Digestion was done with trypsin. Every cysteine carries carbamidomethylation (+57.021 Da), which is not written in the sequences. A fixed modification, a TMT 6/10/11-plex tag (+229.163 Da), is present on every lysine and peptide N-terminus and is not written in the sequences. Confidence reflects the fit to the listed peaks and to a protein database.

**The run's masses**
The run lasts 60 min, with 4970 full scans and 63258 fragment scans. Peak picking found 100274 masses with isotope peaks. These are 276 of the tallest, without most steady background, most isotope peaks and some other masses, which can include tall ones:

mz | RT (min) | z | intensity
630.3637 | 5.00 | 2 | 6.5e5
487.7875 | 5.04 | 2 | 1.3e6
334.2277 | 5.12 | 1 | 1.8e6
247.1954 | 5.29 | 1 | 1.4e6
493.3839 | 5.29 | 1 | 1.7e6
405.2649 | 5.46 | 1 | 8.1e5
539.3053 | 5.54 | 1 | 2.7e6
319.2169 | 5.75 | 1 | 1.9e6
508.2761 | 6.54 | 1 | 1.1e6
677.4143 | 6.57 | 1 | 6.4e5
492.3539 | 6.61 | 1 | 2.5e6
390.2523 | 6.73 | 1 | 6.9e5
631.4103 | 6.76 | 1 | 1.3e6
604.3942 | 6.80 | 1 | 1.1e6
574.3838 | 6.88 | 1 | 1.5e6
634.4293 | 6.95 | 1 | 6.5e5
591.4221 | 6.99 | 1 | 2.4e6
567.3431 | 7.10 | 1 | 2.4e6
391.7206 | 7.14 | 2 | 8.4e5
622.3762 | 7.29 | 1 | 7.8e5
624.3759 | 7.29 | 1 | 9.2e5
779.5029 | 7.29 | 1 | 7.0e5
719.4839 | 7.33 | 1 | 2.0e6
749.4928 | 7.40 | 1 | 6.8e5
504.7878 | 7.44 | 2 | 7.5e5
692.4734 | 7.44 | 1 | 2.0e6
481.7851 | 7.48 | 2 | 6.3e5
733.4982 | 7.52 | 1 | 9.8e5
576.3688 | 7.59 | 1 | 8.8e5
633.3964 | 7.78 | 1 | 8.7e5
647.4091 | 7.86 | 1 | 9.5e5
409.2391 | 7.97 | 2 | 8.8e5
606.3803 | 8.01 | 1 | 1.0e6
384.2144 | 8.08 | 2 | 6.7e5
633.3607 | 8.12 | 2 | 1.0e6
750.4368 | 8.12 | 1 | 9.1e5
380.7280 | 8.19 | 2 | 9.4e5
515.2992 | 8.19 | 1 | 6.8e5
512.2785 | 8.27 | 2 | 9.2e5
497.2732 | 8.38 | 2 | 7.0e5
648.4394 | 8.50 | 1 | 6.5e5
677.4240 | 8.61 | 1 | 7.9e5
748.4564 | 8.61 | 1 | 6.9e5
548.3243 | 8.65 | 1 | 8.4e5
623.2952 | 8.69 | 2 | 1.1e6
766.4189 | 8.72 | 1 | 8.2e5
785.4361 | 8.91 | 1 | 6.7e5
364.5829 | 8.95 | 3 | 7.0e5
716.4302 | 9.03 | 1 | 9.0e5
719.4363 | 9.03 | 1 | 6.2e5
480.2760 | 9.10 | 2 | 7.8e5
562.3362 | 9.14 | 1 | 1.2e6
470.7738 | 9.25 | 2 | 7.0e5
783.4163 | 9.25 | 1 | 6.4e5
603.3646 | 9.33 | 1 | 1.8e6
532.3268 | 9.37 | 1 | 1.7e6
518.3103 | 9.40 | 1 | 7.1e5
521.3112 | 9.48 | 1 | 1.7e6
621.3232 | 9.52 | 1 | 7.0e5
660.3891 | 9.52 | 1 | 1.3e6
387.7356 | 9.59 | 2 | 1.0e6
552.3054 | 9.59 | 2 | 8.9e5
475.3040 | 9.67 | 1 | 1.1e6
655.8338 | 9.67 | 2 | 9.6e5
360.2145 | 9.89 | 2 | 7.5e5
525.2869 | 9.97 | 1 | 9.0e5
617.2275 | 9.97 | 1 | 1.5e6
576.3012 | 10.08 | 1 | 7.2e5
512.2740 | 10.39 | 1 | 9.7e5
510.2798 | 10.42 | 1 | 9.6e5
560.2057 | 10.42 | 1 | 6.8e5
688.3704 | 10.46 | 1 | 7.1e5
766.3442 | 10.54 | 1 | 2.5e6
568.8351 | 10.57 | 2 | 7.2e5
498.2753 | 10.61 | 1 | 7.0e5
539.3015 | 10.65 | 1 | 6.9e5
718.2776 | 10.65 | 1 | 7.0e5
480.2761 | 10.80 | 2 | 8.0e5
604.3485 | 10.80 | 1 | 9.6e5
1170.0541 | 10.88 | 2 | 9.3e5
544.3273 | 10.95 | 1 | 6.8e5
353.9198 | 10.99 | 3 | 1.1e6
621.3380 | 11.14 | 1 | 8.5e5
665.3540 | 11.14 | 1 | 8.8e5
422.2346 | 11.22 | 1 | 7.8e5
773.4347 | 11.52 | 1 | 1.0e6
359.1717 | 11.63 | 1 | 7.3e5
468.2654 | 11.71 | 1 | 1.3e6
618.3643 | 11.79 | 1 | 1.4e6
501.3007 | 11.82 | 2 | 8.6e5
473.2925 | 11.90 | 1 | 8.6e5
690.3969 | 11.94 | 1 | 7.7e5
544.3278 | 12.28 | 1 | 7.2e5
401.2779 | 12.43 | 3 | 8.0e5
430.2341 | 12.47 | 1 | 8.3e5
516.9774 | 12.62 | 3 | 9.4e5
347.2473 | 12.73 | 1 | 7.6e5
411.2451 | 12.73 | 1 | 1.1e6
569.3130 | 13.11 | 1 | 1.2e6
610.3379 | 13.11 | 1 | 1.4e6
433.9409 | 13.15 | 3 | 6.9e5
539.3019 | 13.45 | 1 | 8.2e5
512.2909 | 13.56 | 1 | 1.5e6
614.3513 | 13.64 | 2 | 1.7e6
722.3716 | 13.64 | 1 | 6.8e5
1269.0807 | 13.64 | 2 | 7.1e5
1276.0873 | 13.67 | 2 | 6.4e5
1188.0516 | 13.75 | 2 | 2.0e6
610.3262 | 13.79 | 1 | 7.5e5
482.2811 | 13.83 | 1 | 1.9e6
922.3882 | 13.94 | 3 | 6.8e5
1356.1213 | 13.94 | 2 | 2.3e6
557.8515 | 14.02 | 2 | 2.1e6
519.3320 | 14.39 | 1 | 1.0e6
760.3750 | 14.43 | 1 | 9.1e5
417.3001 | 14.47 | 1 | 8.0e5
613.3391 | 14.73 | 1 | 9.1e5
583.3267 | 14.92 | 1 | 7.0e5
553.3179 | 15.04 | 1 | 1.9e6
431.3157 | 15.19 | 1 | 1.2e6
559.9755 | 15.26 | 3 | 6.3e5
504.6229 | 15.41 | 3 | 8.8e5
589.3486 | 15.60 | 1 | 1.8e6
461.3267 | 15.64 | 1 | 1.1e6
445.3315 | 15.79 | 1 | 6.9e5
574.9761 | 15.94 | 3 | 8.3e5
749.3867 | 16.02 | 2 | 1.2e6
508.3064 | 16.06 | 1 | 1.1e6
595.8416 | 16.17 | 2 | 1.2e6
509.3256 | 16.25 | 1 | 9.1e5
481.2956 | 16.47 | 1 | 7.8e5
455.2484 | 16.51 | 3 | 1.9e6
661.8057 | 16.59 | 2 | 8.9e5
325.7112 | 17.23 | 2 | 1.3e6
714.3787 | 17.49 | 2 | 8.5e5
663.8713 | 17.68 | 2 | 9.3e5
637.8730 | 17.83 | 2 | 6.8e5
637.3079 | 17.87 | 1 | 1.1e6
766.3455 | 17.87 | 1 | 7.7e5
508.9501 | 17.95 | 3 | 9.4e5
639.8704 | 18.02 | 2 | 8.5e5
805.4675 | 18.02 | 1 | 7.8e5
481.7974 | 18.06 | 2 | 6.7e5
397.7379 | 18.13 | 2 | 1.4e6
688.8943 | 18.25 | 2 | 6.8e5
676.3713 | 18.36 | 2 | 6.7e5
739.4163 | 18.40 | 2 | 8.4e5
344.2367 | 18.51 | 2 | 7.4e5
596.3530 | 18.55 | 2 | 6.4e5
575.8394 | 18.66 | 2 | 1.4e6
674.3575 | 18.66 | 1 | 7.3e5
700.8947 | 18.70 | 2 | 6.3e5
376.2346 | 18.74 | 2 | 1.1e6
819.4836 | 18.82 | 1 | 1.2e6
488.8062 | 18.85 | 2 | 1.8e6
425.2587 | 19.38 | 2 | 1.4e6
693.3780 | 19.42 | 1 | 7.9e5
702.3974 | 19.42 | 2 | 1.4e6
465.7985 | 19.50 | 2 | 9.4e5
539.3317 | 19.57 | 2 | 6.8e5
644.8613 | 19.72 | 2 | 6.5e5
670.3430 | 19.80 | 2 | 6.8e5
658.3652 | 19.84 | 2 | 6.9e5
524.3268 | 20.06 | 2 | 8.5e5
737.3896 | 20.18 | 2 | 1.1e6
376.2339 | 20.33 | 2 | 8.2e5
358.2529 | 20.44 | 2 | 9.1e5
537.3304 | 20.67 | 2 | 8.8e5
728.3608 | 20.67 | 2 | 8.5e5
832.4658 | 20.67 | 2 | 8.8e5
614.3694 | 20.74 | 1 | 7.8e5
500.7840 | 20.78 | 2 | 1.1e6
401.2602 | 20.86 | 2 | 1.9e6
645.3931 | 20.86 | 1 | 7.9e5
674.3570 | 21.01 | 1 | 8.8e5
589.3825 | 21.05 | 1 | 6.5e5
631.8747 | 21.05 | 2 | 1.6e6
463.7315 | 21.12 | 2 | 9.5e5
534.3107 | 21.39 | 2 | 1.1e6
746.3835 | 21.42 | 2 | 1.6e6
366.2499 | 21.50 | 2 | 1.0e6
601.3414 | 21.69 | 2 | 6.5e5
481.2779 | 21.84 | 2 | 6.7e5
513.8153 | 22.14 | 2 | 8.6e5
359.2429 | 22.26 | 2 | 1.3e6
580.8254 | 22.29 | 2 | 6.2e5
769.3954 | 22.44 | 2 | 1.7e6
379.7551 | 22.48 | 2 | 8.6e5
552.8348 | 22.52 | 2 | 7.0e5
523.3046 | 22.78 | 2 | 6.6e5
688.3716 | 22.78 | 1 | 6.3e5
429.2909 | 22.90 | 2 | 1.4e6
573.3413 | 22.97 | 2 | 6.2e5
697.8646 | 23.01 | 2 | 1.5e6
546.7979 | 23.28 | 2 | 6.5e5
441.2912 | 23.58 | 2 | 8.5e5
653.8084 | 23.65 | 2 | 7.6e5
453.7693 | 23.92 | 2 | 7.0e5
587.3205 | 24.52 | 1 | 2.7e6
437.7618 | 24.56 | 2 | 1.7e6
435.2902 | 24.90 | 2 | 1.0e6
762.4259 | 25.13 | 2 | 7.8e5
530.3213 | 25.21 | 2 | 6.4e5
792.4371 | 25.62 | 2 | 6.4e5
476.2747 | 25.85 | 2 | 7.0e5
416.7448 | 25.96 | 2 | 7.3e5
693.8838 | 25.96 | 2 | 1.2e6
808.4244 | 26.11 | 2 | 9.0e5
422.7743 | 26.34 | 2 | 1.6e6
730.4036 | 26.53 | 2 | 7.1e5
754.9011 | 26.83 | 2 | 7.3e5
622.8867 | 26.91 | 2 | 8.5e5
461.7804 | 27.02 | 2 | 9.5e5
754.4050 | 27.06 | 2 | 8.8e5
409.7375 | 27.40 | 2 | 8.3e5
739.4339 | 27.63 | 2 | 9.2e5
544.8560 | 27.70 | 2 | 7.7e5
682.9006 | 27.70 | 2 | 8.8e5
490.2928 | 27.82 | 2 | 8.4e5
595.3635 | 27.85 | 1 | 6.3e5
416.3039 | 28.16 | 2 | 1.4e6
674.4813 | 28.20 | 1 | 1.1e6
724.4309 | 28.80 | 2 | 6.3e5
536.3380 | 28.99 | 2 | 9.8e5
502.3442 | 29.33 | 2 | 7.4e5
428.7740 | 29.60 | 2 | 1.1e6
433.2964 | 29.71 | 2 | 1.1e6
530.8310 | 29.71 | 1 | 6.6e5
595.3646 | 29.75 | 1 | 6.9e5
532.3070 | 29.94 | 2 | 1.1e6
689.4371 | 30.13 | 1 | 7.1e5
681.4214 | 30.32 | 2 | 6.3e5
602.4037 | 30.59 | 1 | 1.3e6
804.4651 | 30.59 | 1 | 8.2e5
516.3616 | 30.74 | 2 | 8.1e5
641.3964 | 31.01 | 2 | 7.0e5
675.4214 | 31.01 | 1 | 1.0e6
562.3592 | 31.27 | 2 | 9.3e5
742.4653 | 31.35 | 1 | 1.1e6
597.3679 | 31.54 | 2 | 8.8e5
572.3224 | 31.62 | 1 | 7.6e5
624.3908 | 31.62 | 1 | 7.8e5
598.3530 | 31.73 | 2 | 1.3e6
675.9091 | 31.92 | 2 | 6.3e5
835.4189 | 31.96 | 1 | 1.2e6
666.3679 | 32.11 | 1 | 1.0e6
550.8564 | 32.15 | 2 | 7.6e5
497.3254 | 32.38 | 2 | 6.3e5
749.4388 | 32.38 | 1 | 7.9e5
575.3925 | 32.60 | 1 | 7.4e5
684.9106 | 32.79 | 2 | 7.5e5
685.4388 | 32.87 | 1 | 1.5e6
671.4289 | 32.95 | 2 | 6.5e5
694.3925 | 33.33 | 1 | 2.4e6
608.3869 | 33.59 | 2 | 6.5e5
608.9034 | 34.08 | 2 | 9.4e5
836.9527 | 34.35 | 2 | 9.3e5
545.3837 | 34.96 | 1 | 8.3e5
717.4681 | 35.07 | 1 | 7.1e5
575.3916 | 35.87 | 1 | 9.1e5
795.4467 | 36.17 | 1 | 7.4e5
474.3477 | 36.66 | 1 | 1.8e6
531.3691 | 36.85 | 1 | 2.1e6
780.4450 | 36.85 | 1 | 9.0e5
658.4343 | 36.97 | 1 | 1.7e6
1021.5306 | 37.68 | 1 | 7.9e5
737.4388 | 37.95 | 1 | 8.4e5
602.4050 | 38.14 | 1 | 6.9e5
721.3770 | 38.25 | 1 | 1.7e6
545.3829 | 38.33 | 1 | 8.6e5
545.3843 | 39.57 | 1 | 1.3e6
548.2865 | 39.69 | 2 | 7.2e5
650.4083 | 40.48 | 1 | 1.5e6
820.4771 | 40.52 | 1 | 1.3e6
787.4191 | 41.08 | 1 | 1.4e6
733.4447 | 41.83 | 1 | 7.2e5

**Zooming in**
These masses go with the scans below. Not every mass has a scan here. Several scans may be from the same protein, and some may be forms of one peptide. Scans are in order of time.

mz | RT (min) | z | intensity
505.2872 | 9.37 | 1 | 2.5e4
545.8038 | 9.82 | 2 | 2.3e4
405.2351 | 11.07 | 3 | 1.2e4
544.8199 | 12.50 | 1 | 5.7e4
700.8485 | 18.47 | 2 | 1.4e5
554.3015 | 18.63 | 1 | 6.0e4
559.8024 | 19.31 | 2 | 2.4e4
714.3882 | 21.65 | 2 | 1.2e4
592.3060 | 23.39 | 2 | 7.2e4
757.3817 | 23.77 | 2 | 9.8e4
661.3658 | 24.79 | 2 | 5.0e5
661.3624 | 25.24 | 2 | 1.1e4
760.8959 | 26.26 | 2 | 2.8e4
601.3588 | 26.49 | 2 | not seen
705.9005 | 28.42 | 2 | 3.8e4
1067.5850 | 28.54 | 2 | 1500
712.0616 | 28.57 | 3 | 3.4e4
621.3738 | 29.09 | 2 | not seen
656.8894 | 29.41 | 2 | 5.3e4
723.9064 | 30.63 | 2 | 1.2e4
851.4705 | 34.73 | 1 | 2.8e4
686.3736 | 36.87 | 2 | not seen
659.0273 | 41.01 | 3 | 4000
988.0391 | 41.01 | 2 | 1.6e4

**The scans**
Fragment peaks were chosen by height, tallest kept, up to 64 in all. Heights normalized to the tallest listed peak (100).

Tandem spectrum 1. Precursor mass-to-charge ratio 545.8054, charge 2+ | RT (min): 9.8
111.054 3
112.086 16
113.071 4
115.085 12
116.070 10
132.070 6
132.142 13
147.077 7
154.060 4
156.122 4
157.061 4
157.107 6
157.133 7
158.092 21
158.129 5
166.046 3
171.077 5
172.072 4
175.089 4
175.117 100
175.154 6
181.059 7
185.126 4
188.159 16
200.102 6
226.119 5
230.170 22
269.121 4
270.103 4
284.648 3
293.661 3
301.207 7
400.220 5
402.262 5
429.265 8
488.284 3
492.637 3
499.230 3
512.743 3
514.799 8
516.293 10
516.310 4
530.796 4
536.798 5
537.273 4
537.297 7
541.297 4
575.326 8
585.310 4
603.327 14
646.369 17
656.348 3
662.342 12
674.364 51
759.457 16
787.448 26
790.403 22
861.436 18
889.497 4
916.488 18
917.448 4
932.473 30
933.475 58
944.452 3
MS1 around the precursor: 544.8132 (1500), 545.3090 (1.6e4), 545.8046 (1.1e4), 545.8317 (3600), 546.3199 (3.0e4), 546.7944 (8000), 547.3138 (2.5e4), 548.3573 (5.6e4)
Peak annotations: 175.117 y1, 674.364 b5, 787.448 b6, 790.403 y7, 230.170 tag ion, 158.092 y1-17, 916.488 b7, 646.369 a5, 759.457 a6, 112.086 R-17 immonium, 603.327 b4, 662.342 y6, 516.293 b3, 429.265 b2, 301.207 b1, 537.297 prec-17(2+), 157.133 internal-AI-28, 157.107 y1-18, 536.798 prec-18(2+), 400.220 y3-17, 185.126 internal-AI, 585.310 b4-18, 656.348 b5-18, 488.284 y4
Peptide: AQSSAIER
Probability correct: 99%
Source protein: Glutathione S-transferase (HaLaN_28322, A0A6A0ABJ0, Haematococcus lacustris)

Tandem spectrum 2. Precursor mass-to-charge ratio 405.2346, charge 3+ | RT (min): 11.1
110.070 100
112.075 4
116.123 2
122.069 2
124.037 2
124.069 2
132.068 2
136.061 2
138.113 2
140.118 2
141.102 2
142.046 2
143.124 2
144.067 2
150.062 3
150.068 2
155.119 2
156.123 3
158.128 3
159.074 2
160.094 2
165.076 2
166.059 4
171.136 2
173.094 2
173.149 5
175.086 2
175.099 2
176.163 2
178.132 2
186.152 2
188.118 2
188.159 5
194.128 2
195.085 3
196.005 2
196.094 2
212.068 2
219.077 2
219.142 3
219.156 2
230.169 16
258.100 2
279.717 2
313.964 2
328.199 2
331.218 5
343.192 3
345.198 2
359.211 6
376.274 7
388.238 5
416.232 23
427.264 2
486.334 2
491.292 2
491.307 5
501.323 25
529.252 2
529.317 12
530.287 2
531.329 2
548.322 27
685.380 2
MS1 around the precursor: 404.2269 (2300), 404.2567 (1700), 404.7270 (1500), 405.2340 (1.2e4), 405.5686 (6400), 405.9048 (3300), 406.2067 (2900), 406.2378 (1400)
Peak annotations: 110.070 H immonium, 548.322 y3, 501.323 a3, 416.232 b2, 230.169 tag ion, 529.317 b3, 376.274 y1, 359.211 b1, 388.238 a2, 331.218 a1, 343.192 y4(2+), 195.085 internal-HG, 685.380 y4
Peptide: EGLHGDK
Probability correct: 85%
Source protein: Fe2OG dioxygenase domain-containing protein (HaLaN_19230, A0A699ZIP7, Haematococcus lacustris)

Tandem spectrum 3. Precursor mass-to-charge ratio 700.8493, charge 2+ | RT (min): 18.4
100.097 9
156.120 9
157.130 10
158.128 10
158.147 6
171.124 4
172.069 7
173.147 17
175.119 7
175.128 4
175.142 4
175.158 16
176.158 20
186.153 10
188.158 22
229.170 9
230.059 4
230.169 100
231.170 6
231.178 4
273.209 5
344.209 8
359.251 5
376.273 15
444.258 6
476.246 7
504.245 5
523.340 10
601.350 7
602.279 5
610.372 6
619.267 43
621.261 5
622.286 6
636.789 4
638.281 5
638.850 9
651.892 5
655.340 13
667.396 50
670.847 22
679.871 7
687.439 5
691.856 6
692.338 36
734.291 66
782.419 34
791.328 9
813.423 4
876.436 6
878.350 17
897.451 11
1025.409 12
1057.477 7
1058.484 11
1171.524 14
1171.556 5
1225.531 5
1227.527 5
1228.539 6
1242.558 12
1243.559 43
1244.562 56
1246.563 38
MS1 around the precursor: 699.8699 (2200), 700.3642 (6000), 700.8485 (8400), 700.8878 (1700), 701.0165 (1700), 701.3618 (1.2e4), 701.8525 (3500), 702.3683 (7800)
Peak annotations: 230.169 tag ion, 734.291 b4, 667.396 y4, 619.267 b3, 692.338 prec-17(2+), 782.419 y5, 878.350 b6, 376.273 y1, 1025.409 b7, 897.451 y6, 523.340 y2, 791.328 b5, 344.209 b1, 1057.477 y7, 476.246 a2, 610.372 y3, 359.251 y1-17, 504.245 b2
Peptide: NCDDGSFK
Probability correct: 99%
Source protein: Fe2OG dioxygenase domain-containing protein (HaLaN_19230, A0A699ZIP7, Haematococcus lacustris)

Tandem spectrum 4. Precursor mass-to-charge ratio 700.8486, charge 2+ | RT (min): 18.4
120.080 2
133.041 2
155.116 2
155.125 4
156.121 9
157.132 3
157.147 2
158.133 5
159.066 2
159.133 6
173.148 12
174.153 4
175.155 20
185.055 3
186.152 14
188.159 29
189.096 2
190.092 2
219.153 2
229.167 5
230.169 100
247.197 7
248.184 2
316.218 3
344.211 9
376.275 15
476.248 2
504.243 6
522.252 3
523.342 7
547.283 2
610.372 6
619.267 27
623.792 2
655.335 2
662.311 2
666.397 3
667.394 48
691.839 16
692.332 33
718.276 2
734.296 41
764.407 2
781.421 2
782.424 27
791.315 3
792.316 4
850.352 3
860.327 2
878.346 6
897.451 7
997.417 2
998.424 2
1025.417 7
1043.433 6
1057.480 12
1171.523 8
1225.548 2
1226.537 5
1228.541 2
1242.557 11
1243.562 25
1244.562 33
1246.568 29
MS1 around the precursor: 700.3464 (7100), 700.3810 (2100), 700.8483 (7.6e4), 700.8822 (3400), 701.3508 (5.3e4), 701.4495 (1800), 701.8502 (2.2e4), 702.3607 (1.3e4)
The same precursor as scan 3 and at about the same time. Recurring here: scan 3's b7, y1, y2, y3, y4, y5, y6 and y7.
Peak annotations: 230.169 tag ion, 667.394 y4, 734.296 b4, 692.332 prec-17(2+), 619.267 b3, 782.424 y5, 691.839 prec-18(2+), 376.275 y1, 1057.480 y7, 344.211 b1, 897.451 y6, 1025.417 b7, 523.342 y2, 610.372 y3, 878.346 b6, 504.243 b2, 850.352 a6, 791.315 b5, 316.218 a1, 120.080 F immonium, 476.248 a2, 998.424 a7+i, 764.407 y5-18, 997.417 a7, 860.327 b6-18, 133.041 C(cam) immonium
Peptide: NCDDGSFK
Probability correct: 99%
Source protein: Fe2OG dioxygenase domain-containing protein (HaLaN_19230, A0A699ZIP7, Haematococcus lacustris)

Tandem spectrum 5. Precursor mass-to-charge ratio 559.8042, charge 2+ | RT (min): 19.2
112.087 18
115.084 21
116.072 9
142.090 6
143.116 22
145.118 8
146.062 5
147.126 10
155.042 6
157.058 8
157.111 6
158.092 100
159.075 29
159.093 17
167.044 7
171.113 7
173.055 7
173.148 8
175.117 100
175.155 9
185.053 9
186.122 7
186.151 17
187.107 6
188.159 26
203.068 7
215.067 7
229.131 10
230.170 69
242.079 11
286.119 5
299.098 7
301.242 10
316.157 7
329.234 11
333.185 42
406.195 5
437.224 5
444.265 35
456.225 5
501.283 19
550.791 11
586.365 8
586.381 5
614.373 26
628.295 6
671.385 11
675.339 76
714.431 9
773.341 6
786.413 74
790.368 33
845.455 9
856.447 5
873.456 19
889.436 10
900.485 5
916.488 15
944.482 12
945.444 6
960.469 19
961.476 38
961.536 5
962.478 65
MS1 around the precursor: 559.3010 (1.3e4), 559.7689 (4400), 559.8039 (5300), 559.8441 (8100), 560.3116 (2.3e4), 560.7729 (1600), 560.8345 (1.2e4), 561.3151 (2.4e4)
Peak annotations: 175.117 y1, 158.092 y1-17, 675.339 y7, 786.413 b6, 230.170 tag ion, 333.185 y3, 444.265 b2, 790.368 y8, 159.075 internal-SA, 614.373 b4, 143.116 internal-GL-28, 873.456 b7, 501.283 b3, 112.087 R-17 immonium, 916.488 a8, 944.482 b8, 671.385 b5, 550.791 prec-18(2+), 329.234 b1, 229.131 y2-17, 301.242 a1, 845.455 a7, 173.055 internal-DG, 171.113 internal-GL, 316.157 y3-17, 773.341 y8-17
Peptide: VDGLGDSAR
Probability correct: 99%
Source protein: Glycerophosphodiester phosphodiesterase (HaLaN_05176, A0A699YIM1, Haematococcus lacustris)

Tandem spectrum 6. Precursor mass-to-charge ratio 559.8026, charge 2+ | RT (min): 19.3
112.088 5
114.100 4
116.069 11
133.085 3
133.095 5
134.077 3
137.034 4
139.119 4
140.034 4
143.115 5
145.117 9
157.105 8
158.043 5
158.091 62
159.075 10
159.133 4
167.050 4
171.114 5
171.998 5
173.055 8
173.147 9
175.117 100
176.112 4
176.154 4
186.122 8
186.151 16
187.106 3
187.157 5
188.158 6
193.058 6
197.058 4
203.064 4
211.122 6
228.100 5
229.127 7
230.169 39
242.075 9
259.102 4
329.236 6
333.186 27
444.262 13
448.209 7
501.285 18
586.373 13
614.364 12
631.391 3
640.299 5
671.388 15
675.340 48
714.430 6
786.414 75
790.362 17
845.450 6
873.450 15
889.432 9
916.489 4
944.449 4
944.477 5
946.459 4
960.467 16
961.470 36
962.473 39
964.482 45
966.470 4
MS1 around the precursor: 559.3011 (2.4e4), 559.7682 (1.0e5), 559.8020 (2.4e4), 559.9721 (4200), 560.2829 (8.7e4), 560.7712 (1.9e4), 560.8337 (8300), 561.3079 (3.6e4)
The same precursor as scan 5 and at about the same time. The peaks in common include scan 5's b5, b6, b7, b8, y1, y3, y7 and y8.
Peak annotations: 175.117 y1, 786.414 b6, 158.091 y1-17, 675.340 y7, 230.169 tag ion, 333.186 y3, 501.285 b3, 790.362 y8, 671.388 b5, 873.450 b7, 444.262 b2, 586.373 a4, 614.364 b4, 159.075 internal-SA, 173.055 internal-DG, 229.127 y2-17, 448.209 y4, 845.450 a7, 329.236 b1, 944.477 b8, 203.064 internal-DS, 916.489 a8
Peptide: VDGLGDSAR
Probability correct: 99%
Source protein: Glycerophosphodiester phosphodiesterase (HaLaN_05176, A0A699YIM1, Haematococcus lacustris)

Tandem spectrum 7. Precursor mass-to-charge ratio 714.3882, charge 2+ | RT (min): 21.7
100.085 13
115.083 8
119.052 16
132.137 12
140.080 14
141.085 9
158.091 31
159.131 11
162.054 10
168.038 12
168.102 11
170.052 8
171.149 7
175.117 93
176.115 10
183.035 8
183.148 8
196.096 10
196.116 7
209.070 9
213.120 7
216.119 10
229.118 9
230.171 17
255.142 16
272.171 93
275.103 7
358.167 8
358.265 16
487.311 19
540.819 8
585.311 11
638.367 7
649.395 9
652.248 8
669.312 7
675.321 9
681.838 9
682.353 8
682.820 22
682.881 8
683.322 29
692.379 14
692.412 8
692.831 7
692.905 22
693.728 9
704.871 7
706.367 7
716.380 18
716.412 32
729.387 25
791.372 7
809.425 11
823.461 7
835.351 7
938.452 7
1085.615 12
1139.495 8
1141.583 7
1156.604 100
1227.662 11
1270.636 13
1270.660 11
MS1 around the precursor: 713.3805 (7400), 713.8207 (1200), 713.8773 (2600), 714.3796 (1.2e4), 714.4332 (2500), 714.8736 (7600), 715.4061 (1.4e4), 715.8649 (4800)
Peak annotations: 1156.604 b9, 175.117 y1, 272.171 y2, 158.091 y1-17, 729.387 y6, 487.311 b3, 230.171 tag ion, 255.142 y2-17, 358.265 a2, 229.118 internal-ID, 1141.583 y10
Peptide: GVTPDQTIDPR
Probability correct: 99%
Source protein: Fe2OG dioxygenase domain-containing protein (HaLaN_19230, A0A699ZIP7, Haematococcus lacustris)

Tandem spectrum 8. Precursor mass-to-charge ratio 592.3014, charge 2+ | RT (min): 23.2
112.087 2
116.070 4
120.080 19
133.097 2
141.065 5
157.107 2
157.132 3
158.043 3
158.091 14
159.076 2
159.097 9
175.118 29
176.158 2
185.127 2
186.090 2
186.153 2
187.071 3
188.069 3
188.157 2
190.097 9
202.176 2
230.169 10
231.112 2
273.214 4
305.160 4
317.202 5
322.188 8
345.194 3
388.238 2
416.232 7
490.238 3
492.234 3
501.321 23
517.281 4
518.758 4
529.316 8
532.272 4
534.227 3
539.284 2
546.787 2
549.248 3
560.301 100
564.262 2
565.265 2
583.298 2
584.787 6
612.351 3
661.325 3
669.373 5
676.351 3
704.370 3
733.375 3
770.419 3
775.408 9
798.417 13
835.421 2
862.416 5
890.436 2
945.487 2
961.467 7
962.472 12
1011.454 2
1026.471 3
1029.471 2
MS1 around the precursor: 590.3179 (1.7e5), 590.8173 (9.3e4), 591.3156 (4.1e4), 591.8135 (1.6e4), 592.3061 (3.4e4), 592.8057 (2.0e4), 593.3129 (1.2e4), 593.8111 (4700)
Peak annotations: 560.301 prec-64(2+), 175.118 y1, 501.321 a3, 120.080 F immonium, 158.091 y1-17, 798.417 b6-64, 230.169 tag ion, 775.408 y7-64, 322.188 y2, 529.316 b3, 416.232 b2, 862.416 b6, 669.373 b5-64, 317.202 a1, 305.160 y2-17, 733.375 b5, 345.194 b1, 612.351 b4-64, 676.351 b4, 490.238 y4-18, 704.370 y6-64, 945.487 b7-64, 157.107 y1-18, 388.238 a2, 112.087 R-17 immonium, 583.298 prec-18(2+)
Peptide: DAIM(ox)GEFR
Probability correct: 99%
Source protein: RNA helicase (HaLaN_00088, A0A699Y5U8, Haematococcus lacustris)

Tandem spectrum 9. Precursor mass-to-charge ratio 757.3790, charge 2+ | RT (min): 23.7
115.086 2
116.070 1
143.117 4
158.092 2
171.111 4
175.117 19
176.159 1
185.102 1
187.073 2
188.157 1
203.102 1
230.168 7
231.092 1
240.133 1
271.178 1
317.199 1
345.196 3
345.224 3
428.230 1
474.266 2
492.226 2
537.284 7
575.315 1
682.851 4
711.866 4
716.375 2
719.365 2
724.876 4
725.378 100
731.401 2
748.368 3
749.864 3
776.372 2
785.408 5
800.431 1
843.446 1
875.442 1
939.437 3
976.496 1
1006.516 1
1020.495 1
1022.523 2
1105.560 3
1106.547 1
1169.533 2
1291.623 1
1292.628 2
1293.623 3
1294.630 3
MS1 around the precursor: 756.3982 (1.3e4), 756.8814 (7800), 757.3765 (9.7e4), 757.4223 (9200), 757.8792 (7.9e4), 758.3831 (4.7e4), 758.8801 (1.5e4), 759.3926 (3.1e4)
Peak annotations: 725.378 prec-64(2+), 175.117 y1, 230.168 tag ion, 345.224 y3, 748.368 prec-18(2+), 345.196 b1, 1105.560 y10-64, 939.437 b6, 158.092 y1-17, 1169.533 b8, 776.372 b5-64, 1022.523 y9, 731.401 y7, 474.266 y4, 492.226 b2, 317.199 a1, 875.442 b6-64, 976.496 b7-64, 575.315 y5, 428.230 b2-64, 271.178 y2-17
Peptide: DM(ox)YQGVTEGLR
Probability correct: 99%
Source protein: Glutathione S-transferase (HaLaN_28322, A0A6A0ABJ0, Haematococcus lacustris)

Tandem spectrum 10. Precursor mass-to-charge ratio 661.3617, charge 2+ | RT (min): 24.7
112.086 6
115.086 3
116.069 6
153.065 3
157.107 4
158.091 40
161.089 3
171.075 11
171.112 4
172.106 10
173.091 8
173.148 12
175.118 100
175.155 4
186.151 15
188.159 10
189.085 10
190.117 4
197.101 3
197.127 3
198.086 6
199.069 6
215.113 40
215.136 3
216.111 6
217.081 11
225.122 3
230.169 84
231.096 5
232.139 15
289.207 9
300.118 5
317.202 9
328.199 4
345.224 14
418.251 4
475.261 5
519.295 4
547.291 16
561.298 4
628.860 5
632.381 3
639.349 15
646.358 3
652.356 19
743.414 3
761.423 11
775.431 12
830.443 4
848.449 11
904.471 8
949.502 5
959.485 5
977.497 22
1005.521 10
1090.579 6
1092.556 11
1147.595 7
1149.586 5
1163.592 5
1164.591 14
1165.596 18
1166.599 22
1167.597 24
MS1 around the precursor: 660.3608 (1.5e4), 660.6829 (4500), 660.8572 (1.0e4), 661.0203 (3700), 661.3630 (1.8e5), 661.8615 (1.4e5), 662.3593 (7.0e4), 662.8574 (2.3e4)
Peak annotations: 175.118 y1, 230.169 tag ion, 215.113 y2-17, 158.091 y1-17, 977.497 b7, 652.356 prec-18(2+), 547.291 b3, 232.139 y2, 345.224 y3, 775.431 y7, 171.075 internal-TS-18, 217.081 internal-SE, 848.449 b6, 761.423 b5, 1005.521 y9, 189.085 internal-TS, 317.202 b1, 289.207 a1, 904.471 y8, 1147.595 b9, 199.069 internal-SE-18, 112.086 R-17 immonium, 1090.579 b8, 949.502 a7, 231.096 internal-TE, 959.485 b7-18, 830.443 b6-18, 328.199 y3-17, 561.298 y5, 519.295 a3, 157.107 y1-18, 171.112 internal-LG, 418.251 b2, 743.414 b5-18
Peptide: STEITSELGR
Probability correct: 99%
Source protein: HMG (High mobility group) box (HaLaN_06072, A0A699YKW7, Haematococcus lacustris)

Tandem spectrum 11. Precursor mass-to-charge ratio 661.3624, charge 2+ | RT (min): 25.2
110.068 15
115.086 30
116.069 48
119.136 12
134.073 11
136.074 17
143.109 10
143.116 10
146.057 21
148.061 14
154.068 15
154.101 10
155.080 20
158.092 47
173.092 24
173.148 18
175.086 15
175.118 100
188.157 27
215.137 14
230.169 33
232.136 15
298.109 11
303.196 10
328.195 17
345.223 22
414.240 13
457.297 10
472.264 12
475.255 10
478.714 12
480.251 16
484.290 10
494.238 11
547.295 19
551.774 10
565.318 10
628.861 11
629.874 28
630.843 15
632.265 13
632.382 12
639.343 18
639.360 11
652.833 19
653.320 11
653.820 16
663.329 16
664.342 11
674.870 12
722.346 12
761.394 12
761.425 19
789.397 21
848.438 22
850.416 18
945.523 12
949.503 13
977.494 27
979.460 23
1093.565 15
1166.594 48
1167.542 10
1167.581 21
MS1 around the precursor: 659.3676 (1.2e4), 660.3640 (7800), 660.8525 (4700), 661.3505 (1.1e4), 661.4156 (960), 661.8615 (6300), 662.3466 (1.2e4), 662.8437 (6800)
Same precursor as scan 10. The peaks in common include that scan's b3, b5, b7, y1, y2 and y3.
Peak annotations: 175.118 y1, 158.092 y1-17, 230.169 tag ion, 977.494 b7, 345.223 y3, 761.425 b5, 547.295 b3, 328.195 y3-17, 232.136 y2, 949.503 a7
Peptide: STEITSELGR
Probability correct: 95%
Source protein: HMG (High mobility group) box (HaLaN_06072, A0A699YKW7, Haematococcus lacustris)

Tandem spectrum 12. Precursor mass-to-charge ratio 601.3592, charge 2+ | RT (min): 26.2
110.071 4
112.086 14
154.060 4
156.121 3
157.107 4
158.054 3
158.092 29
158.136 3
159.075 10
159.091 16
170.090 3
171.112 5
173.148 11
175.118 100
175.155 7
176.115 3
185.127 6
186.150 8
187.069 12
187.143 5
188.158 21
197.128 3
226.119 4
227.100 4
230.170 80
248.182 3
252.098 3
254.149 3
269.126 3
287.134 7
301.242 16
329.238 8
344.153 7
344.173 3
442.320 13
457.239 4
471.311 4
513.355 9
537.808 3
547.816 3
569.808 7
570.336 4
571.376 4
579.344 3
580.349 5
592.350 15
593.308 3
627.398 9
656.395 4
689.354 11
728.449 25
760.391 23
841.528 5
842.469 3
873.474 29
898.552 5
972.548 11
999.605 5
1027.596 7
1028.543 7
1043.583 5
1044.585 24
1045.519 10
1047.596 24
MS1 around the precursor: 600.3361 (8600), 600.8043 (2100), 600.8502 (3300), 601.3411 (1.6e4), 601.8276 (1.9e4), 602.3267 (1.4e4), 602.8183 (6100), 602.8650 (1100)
Peak annotations: 175.118 y1, 230.170 tag ion, 158.092 y1-17, 873.474 y9, 728.449 b6, 760.391 y8, 301.242 a1, 592.350 prec-18(2+), 112.086 R-17 immonium, 442.320 b2, 187.069 internal-GE, 689.354 y7, 159.075 internal-GT, 627.398 b5, 513.355 b3, 329.238 b1, 344.153 y3-17, 1027.596 b9, 287.134 y2-17, 185.127 internal-LA, 841.528 b7, 898.552 b8, 999.605 a9, 171.112 internal-IG, 457.239 y4-17, 157.107 y1-18
Peptide: VLAGGTIGER
Probability correct: 99%
Source protein: ATP-dependent Clp protease proteolytic subunit (clpP, A0A0S2IDB0, Haematococcus lacustris)

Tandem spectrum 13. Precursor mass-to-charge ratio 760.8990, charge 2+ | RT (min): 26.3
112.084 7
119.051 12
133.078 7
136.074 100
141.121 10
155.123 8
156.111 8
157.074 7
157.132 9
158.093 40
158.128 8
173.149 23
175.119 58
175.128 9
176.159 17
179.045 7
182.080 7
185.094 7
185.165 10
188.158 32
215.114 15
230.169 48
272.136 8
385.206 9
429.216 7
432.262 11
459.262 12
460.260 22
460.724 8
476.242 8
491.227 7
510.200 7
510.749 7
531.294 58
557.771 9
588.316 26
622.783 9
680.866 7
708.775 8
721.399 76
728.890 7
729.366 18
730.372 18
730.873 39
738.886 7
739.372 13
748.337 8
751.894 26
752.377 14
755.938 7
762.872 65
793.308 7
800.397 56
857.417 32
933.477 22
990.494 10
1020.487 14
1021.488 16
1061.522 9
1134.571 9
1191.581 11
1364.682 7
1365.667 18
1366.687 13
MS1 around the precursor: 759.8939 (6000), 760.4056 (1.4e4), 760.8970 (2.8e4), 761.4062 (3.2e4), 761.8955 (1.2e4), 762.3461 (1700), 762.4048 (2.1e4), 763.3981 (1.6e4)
Peak annotations: 136.074 Y immonium, 721.399 y7, 175.119 y1, 531.294 b3, 800.397 b6, 230.169 tag ion, 158.093 y1-17, 857.417 b7, 751.894 prec-18(2+), 588.316 b4, 460.260 b2, 933.477 y9, 1021.488 b8+i, 215.114 y2-17, 1020.487 b8, 752.377 prec-17(2+), 432.262 a2, 990.494 y10, 1061.522 y11, 272.136 y3-17
Peptide: TEAGPDGYLVGGR
Probability correct: 99%
Source protein: Glutathione S-transferase (HaLaN_28322, A0A6A0ABJ0, Haematococcus lacustris)

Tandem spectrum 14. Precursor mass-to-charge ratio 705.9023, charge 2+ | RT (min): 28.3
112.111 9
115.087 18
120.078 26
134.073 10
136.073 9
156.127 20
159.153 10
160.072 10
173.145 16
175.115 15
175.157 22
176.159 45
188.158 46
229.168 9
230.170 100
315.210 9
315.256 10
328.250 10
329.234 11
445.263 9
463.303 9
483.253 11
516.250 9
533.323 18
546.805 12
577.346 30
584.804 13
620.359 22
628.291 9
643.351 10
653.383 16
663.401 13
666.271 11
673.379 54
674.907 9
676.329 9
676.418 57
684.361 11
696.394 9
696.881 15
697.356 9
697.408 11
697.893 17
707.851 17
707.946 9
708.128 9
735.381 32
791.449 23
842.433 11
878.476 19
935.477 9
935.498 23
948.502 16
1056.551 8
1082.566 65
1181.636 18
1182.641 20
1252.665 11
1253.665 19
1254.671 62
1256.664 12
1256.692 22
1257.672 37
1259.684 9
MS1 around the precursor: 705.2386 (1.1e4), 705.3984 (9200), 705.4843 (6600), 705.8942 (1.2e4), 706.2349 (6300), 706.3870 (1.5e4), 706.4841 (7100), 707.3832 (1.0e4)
Peak annotations: 230.170 tag ion, 1082.566 y8, 676.418 y4, 735.381 b5, 577.346 y3, 120.078 F immonium, 935.498 y7, 791.449 y5, 620.359 b4, 878.476 y6, 533.323 b3, 948.502 b7, 329.234 b1, 463.303 y2
Peptide: VFGSDVNSK
Probability correct: 99%
Source protein: Nicotinamide phosphoribosyltransferase (HaLaN_07605, A0A699YZ22, Haematococcus lacustris)

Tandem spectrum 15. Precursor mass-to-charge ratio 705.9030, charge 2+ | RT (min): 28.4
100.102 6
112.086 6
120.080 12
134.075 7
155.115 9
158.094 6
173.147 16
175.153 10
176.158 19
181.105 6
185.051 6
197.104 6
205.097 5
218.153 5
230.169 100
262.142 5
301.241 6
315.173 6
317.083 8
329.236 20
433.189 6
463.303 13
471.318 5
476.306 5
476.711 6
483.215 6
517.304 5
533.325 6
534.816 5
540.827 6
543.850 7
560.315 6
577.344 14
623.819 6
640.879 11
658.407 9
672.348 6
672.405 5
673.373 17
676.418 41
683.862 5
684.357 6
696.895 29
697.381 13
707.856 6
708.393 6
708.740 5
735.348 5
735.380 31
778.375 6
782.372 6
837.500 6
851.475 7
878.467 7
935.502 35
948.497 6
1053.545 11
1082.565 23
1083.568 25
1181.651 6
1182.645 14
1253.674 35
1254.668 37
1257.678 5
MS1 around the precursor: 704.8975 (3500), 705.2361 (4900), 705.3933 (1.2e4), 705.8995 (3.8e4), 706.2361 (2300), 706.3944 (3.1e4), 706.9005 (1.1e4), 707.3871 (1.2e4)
The same precursor as scan 14 and at about the same time. The peaks in common include scan 14's b5, b7, y2, y3, y4, y6, y7 and y8.
Peak annotations: 230.169 tag ion, 676.418 y4, 935.502 y7, 735.380 b5, 696.895 prec-18(2+), 1083.568 y8+i, 1082.565 y8, 329.236 b1, 577.344 y3, 463.303 y2, 697.381 prec-17(2+), 120.080 F immonium, 658.407 y4-18, 878.467 y6, 560.315 y3-17, 533.325 b3, 948.497 b7, 301.241 a1, 476.306 b2
Peptide: VFGSDVNSK
Probability correct: 99%
Source protein: Nicotinamide phosphoribosyltransferase (HaLaN_07605, A0A699YZ22, Haematococcus lacustris)

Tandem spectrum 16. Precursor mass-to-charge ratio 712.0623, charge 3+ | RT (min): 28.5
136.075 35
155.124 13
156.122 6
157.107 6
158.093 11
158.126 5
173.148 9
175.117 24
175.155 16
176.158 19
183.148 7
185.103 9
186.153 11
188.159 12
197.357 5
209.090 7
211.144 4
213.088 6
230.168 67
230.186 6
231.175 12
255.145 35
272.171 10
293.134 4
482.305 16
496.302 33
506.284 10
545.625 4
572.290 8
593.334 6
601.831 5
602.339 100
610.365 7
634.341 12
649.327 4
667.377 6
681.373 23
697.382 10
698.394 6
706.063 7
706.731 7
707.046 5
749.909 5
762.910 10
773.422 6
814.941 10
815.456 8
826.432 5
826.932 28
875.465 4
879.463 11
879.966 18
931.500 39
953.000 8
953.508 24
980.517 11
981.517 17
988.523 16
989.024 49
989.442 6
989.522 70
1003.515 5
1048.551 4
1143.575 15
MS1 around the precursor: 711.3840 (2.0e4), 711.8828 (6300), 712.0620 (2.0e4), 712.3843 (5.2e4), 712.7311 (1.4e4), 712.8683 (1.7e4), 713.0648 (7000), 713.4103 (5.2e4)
Peak annotations: 602.339 b6(2+), 230.168 tag ion, 931.500 y8, 255.145 y2-17, 136.075 Y immonium, 496.302 b4(2+), 826.932 b10(2+), 175.117 y1, 681.373 b8(2+), 879.966 y13(2+)+i, 482.305 y4, 1143.575 y10, 634.341 b3, 158.093 y1-17, 879.463 y13(2+), 980.517 b13(2+), 762.910 b9(2+), 272.171 y2, 814.941 y12(2+), 506.284 b2, 572.290 y10(2+), 610.365 y5, 183.148 internal-PL-28, 706.063 prec-18(3+), 698.394 internal-QKPD, 157.107 y1-18, 773.422 y6, 593.334 y5-17, 211.144 internal-PL, 875.465 b11(2+)
Peptide: FEQKPDGTYQPLPR
Probability correct: 99%
Source protein: Uncharacterized protein (HaLaN_30742, A0A6A0AFJ0, Haematococcus lacustris)

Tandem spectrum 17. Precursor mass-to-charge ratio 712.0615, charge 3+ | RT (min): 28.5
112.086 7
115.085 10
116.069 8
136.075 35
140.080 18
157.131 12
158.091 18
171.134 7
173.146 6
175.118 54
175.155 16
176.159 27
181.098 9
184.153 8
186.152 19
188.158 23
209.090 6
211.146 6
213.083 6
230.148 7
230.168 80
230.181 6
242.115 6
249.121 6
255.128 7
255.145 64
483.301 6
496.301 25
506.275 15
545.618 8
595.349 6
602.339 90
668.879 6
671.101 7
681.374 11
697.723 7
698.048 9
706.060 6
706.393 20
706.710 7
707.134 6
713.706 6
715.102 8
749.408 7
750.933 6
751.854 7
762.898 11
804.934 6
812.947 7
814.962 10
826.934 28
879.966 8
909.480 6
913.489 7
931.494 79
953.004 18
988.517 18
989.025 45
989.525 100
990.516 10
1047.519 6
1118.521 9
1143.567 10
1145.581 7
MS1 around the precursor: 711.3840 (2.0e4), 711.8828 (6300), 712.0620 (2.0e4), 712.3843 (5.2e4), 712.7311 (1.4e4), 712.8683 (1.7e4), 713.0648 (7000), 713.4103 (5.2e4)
The same precursor as scan 16 and at about the same time. Recurring here: scan 16's b4(2+), b6(2+), b8(2+), b9(2+), b10(2+), y1, y8 and y10.
Peak annotations: 602.339 b6(2+), 230.168 tag ion, 931.494 y8, 255.145 y2-17, 175.118 y1, 136.075 Y immonium, 826.934 b10(2+), 496.301 b4(2+), 158.091 y1-17, 506.275 b2, 762.898 b9(2+), 681.374 b8(2+), 1143.567 y10, 112.086 R-17 immonium, 913.489 y8-18, 706.060 prec-18(3+)
Peptide: FEQKPDGTYQPLPR
Probability correct: 99%
Source protein: Uncharacterized protein (HaLaN_30742, A0A6A0AFJ0, Haematococcus lacustris)

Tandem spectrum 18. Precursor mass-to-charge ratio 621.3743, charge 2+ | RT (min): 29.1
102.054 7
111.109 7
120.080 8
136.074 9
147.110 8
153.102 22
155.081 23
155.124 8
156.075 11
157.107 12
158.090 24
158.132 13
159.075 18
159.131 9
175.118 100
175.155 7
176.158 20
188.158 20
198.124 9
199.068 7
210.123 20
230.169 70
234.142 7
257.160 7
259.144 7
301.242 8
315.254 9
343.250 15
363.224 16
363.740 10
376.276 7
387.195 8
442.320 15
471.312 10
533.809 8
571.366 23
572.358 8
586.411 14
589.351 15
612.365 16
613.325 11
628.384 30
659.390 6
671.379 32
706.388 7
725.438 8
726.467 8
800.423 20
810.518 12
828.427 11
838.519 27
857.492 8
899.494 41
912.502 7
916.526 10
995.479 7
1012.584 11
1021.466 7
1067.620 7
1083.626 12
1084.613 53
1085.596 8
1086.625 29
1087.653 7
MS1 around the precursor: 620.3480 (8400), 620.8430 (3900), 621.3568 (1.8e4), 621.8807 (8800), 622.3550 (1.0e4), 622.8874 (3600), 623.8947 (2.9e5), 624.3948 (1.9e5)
Peak annotations: 175.118 y1, 230.169 tag ion, 899.494 y8, 671.379 y6, 628.384 b4, 838.519 b6, 158.090 y1-17, 571.366 b3, 800.423 y7, 612.365 prec-18(2+), 442.320 b2, 343.250 b1, 157.107 y1-18, 315.254 a1, 725.438 b5, 387.195 y3-17, 102.054 E immonium, 1067.620 b8
Peptide: IVEGPLQTR
Probability correct: 70%
Other candidates: LVEGPLQTR [25%]
The sequence fits with Ile and with Leu.
Source protein: Glutathione S-transferase (HaLaN_28322, A0A6A0ABJ0, Haematococcus lacustris)

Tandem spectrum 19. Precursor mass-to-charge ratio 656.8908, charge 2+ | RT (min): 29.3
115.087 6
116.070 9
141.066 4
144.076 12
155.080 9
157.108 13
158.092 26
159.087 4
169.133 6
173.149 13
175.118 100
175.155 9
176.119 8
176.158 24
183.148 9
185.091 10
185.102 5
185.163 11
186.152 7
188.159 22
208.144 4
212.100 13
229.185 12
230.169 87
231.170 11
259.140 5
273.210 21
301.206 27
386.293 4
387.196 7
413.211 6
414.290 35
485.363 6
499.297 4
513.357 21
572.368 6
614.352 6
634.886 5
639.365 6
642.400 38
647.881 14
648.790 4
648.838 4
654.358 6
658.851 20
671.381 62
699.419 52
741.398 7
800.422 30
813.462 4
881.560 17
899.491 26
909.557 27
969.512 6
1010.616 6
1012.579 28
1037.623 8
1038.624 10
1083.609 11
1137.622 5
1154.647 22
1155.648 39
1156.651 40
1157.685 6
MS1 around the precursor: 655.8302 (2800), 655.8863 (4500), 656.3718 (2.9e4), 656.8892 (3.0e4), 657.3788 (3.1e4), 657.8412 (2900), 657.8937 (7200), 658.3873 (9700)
Peak annotations: 175.118 y1, 230.169 tag ion, 671.381 y6, 699.419 b5, 642.400 b4, 414.290 b2, 800.422 y7, 1012.579 y9, 301.206 b1, 909.557 b7, 158.092 y1-17, 899.491 y8, 513.357 b3, 273.210 a1, 881.560 a7, 647.881 prec-18(2+), 157.108 y1-18, 1038.624 b8+i, 155.080 internal-GP, 1037.623 b8, 176.119 y1+i, 387.196 y3-17, 485.363 a3, 654.358 y6-17, 259.140 y2-17, 499.297 y4-18, 386.293 a2
Peptide: ALVEGPLQTR
Probability correct: 50%
Other candidates: AIVEGPLQTR [50%]
The sequence fits with Ile and with Leu.
Source protein: Glutathione S-transferase (HaLaN_28322, A0A6A0ABJ0, Haematococcus lacustris)

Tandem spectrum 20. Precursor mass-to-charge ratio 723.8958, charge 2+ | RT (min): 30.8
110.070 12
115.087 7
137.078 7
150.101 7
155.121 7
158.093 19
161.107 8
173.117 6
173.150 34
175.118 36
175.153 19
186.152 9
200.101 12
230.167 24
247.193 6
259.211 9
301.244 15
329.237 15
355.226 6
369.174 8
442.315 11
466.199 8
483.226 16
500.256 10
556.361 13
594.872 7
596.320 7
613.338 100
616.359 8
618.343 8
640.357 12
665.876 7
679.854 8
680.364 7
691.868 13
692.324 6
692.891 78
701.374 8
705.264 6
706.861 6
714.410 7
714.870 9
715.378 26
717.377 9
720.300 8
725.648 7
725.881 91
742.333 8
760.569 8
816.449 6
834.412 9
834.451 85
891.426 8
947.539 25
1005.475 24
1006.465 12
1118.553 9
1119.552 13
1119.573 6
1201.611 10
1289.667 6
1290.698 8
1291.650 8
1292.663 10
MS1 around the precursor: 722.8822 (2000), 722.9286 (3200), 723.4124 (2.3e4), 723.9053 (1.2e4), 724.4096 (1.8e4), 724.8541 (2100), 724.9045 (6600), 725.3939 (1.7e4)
Peak annotations: 613.338 y5, 834.451 b5, 175.118 y1, 715.378 prec-17(2+), 947.539 b6, 1005.475 y8, 230.167 tag ion, 158.093 y1-17, 483.226 y4-17, 329.237 b1, 301.244 a1, 556.361 b3, 442.315 b2, 500.256 y4, 1118.553 y9, 891.426 y7, 596.320 y5-17, 816.449 b5-18
Peptide: VINYDLPNNR
Probability correct: 99%
Source protein: RNA helicase (HaLaN_00088, A0A699Y5U8, Haematococcus lacustris)

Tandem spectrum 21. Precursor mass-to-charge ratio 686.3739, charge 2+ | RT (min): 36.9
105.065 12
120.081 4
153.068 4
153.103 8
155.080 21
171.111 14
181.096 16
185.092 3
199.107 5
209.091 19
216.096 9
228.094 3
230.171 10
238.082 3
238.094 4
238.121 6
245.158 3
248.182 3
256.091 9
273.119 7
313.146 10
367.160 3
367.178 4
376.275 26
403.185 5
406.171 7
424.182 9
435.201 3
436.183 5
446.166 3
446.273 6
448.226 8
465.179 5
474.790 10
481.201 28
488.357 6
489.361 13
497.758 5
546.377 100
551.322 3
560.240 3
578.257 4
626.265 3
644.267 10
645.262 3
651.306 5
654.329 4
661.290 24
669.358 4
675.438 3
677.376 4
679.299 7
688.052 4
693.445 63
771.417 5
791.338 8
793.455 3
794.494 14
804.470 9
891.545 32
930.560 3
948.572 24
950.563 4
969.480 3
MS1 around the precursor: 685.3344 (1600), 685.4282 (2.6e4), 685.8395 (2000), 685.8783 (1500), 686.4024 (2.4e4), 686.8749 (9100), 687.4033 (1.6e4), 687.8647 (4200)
Peak annotations: nothing assigned
Peptide: unidentified

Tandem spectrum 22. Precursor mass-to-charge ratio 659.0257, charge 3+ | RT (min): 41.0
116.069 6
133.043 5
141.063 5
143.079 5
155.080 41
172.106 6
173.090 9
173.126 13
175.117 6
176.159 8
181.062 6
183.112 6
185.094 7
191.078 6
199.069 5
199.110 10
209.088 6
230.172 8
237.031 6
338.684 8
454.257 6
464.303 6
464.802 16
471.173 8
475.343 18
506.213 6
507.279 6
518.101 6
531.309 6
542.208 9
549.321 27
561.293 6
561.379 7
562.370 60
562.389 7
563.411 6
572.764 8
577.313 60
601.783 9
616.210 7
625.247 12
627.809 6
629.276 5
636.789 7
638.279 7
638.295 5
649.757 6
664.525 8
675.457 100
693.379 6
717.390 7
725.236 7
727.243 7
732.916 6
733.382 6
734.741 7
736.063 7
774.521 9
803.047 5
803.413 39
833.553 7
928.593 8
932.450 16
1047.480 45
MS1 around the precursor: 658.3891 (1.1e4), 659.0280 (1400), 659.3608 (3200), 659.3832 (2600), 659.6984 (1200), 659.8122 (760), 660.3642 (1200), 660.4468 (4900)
Peak annotations: 675.457 y4, 562.370 y3, 577.313 b3, 1047.480 b7, 155.080 internal-PG, 803.413 b5, 549.321 a3, 475.343 y2, 464.802 y7(2+), 932.450 b6, 774.521 y5, 928.593 y7, 471.173 internal-PEED
Peptide: EFAPEEDPGVLSVK
Probability correct: 99%
Source protein: Transaldolase (HaLaN_07003, A0A699YMJ0, Haematococcus lacustris)

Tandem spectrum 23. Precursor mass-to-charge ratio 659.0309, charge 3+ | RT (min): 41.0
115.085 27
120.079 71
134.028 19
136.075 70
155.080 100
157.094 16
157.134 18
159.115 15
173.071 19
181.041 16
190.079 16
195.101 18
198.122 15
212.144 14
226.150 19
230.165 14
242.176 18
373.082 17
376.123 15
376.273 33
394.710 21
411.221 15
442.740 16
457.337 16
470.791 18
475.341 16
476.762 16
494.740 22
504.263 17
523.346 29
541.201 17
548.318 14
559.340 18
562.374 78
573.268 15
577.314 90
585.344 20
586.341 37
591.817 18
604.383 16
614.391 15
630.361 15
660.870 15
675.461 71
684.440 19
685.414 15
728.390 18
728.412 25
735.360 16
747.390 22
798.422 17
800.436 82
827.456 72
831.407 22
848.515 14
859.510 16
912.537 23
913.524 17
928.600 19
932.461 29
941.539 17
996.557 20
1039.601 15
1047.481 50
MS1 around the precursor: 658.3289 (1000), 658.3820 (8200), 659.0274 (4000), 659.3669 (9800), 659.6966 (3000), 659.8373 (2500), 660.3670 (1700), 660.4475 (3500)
Same precursor as scan 22 and at about the same time. The peaks in common include that scan's b3, b6, b7, y2, y3, y4 and y7.
Peak annotations: 577.314 b3, 800.436 y13-17(2+), 562.374 y3, 675.461 y4, 120.079 F immonium, 1047.481 b7, 376.273 y1, 932.461 b6, 928.600 y7, 475.341 y2
Peptide: EFAPEEDPGVLSVK
Probability correct: 99%
Source protein: Transaldolase (HaLaN_07003, A0A699YMJ0, Haematococcus lacustris)

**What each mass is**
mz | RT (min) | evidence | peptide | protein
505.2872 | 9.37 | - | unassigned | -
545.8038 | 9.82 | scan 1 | AQSSAIER | Glutathione S-transferase (A0A6A0ABJ0)
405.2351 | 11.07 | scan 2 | EGLHGDK | Fe2OG dioxygenase domain-containing protein (A0A699ZIP7)
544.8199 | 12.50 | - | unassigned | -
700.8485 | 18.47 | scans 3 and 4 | NCDDGSFK | Fe2OG dioxygenase domain-containing protein (A0A699ZIP7)
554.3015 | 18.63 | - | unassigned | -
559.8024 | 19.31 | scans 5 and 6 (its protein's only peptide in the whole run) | VDGLGDSAR | Glycerophosphodiester phosphodiesterase (A0A699YIM1) (rests on one peptide)
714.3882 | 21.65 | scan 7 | GVTPDQTIDPR | Fe2OG dioxygenase domain-containing protein (A0A699ZIP7)
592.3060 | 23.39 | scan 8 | DAIM(ox)GEFR | RNA helicase (A0A699Y5U8)
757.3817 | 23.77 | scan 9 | DM(ox)YQGVTEGLR | Glutathione S-transferase (A0A6A0ABJ0)
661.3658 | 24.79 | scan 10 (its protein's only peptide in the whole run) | STEITSELGR | HMG (High mobility group) box (A0A699YKW7) (rests on one peptide)
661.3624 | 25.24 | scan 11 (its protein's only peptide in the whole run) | STEITSELGR | HMG (High mobility group) box (A0A699YKW7) (rests on one peptide)
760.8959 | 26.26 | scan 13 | TEAGPDGYLVGGR | Glutathione S-transferase (A0A6A0ABJ0)
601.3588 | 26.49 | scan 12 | VLAGGTIGER | clpP
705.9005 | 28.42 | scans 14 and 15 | VFGSDVNSK | Nicotinamide phosphoribosyltransferase (A0A699YZ22)
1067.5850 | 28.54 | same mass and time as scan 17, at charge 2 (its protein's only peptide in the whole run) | FEQKPDGTYQPLPR | Uncharacterized protein (A0A6A0AFJ0) (rests on one peptide)
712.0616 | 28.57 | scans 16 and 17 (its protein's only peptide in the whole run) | FEQKPDGTYQPLPR | Uncharacterized protein (A0A6A0AFJ0) (rests on one peptide)
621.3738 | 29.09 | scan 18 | IVEGPLQTR (I or L uncertain) | Glutathione S-transferase (A0A6A0ABJ0)
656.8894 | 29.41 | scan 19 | ALVEGPLQTR (I or L uncertain) | Glutathione S-transferase (A0A6A0ABJ0)
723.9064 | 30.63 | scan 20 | VINYDLPNNR | RNA helicase (A0A699Y5U8)
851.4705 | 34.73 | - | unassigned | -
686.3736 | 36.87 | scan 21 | unassigned | -
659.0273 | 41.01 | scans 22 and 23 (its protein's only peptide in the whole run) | EFAPEEDPGVLSVK | Transaldolase (A0A699YMJ0) (rests on one peptide)
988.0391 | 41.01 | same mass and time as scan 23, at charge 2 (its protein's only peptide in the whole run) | EFAPEEDPGVLSVK | Transaldolase (A0A699YMJ0) (rests on one peptide)

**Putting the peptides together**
- Scans 1, 9, 13, 18 and 19: 5 peptides of Glutathione S-transferase (HaLaN_28322, A0A6A0ABJ0, Haematococcus lacustris). These scans cover residues 49-56, 107-116, 125-137 and 186-196 of its 206 residues.
- Scans 2, 3, 4 and 7: 3 peptides of Fe2OG dioxygenase domain-containing protein (HaLaN_19230, A0A699ZIP7, Haematococcus lacustris). These scans cover residues 102-108, 116-123 and 136-146 of its 190 residues.
- Scans 8 and 20: 2 peptides of RNA helicase (HaLaN_00088, A0A699Y5U8, Haematococcus lacustris). These scans cover residues 306-313 and 338-347 of its 400 residues.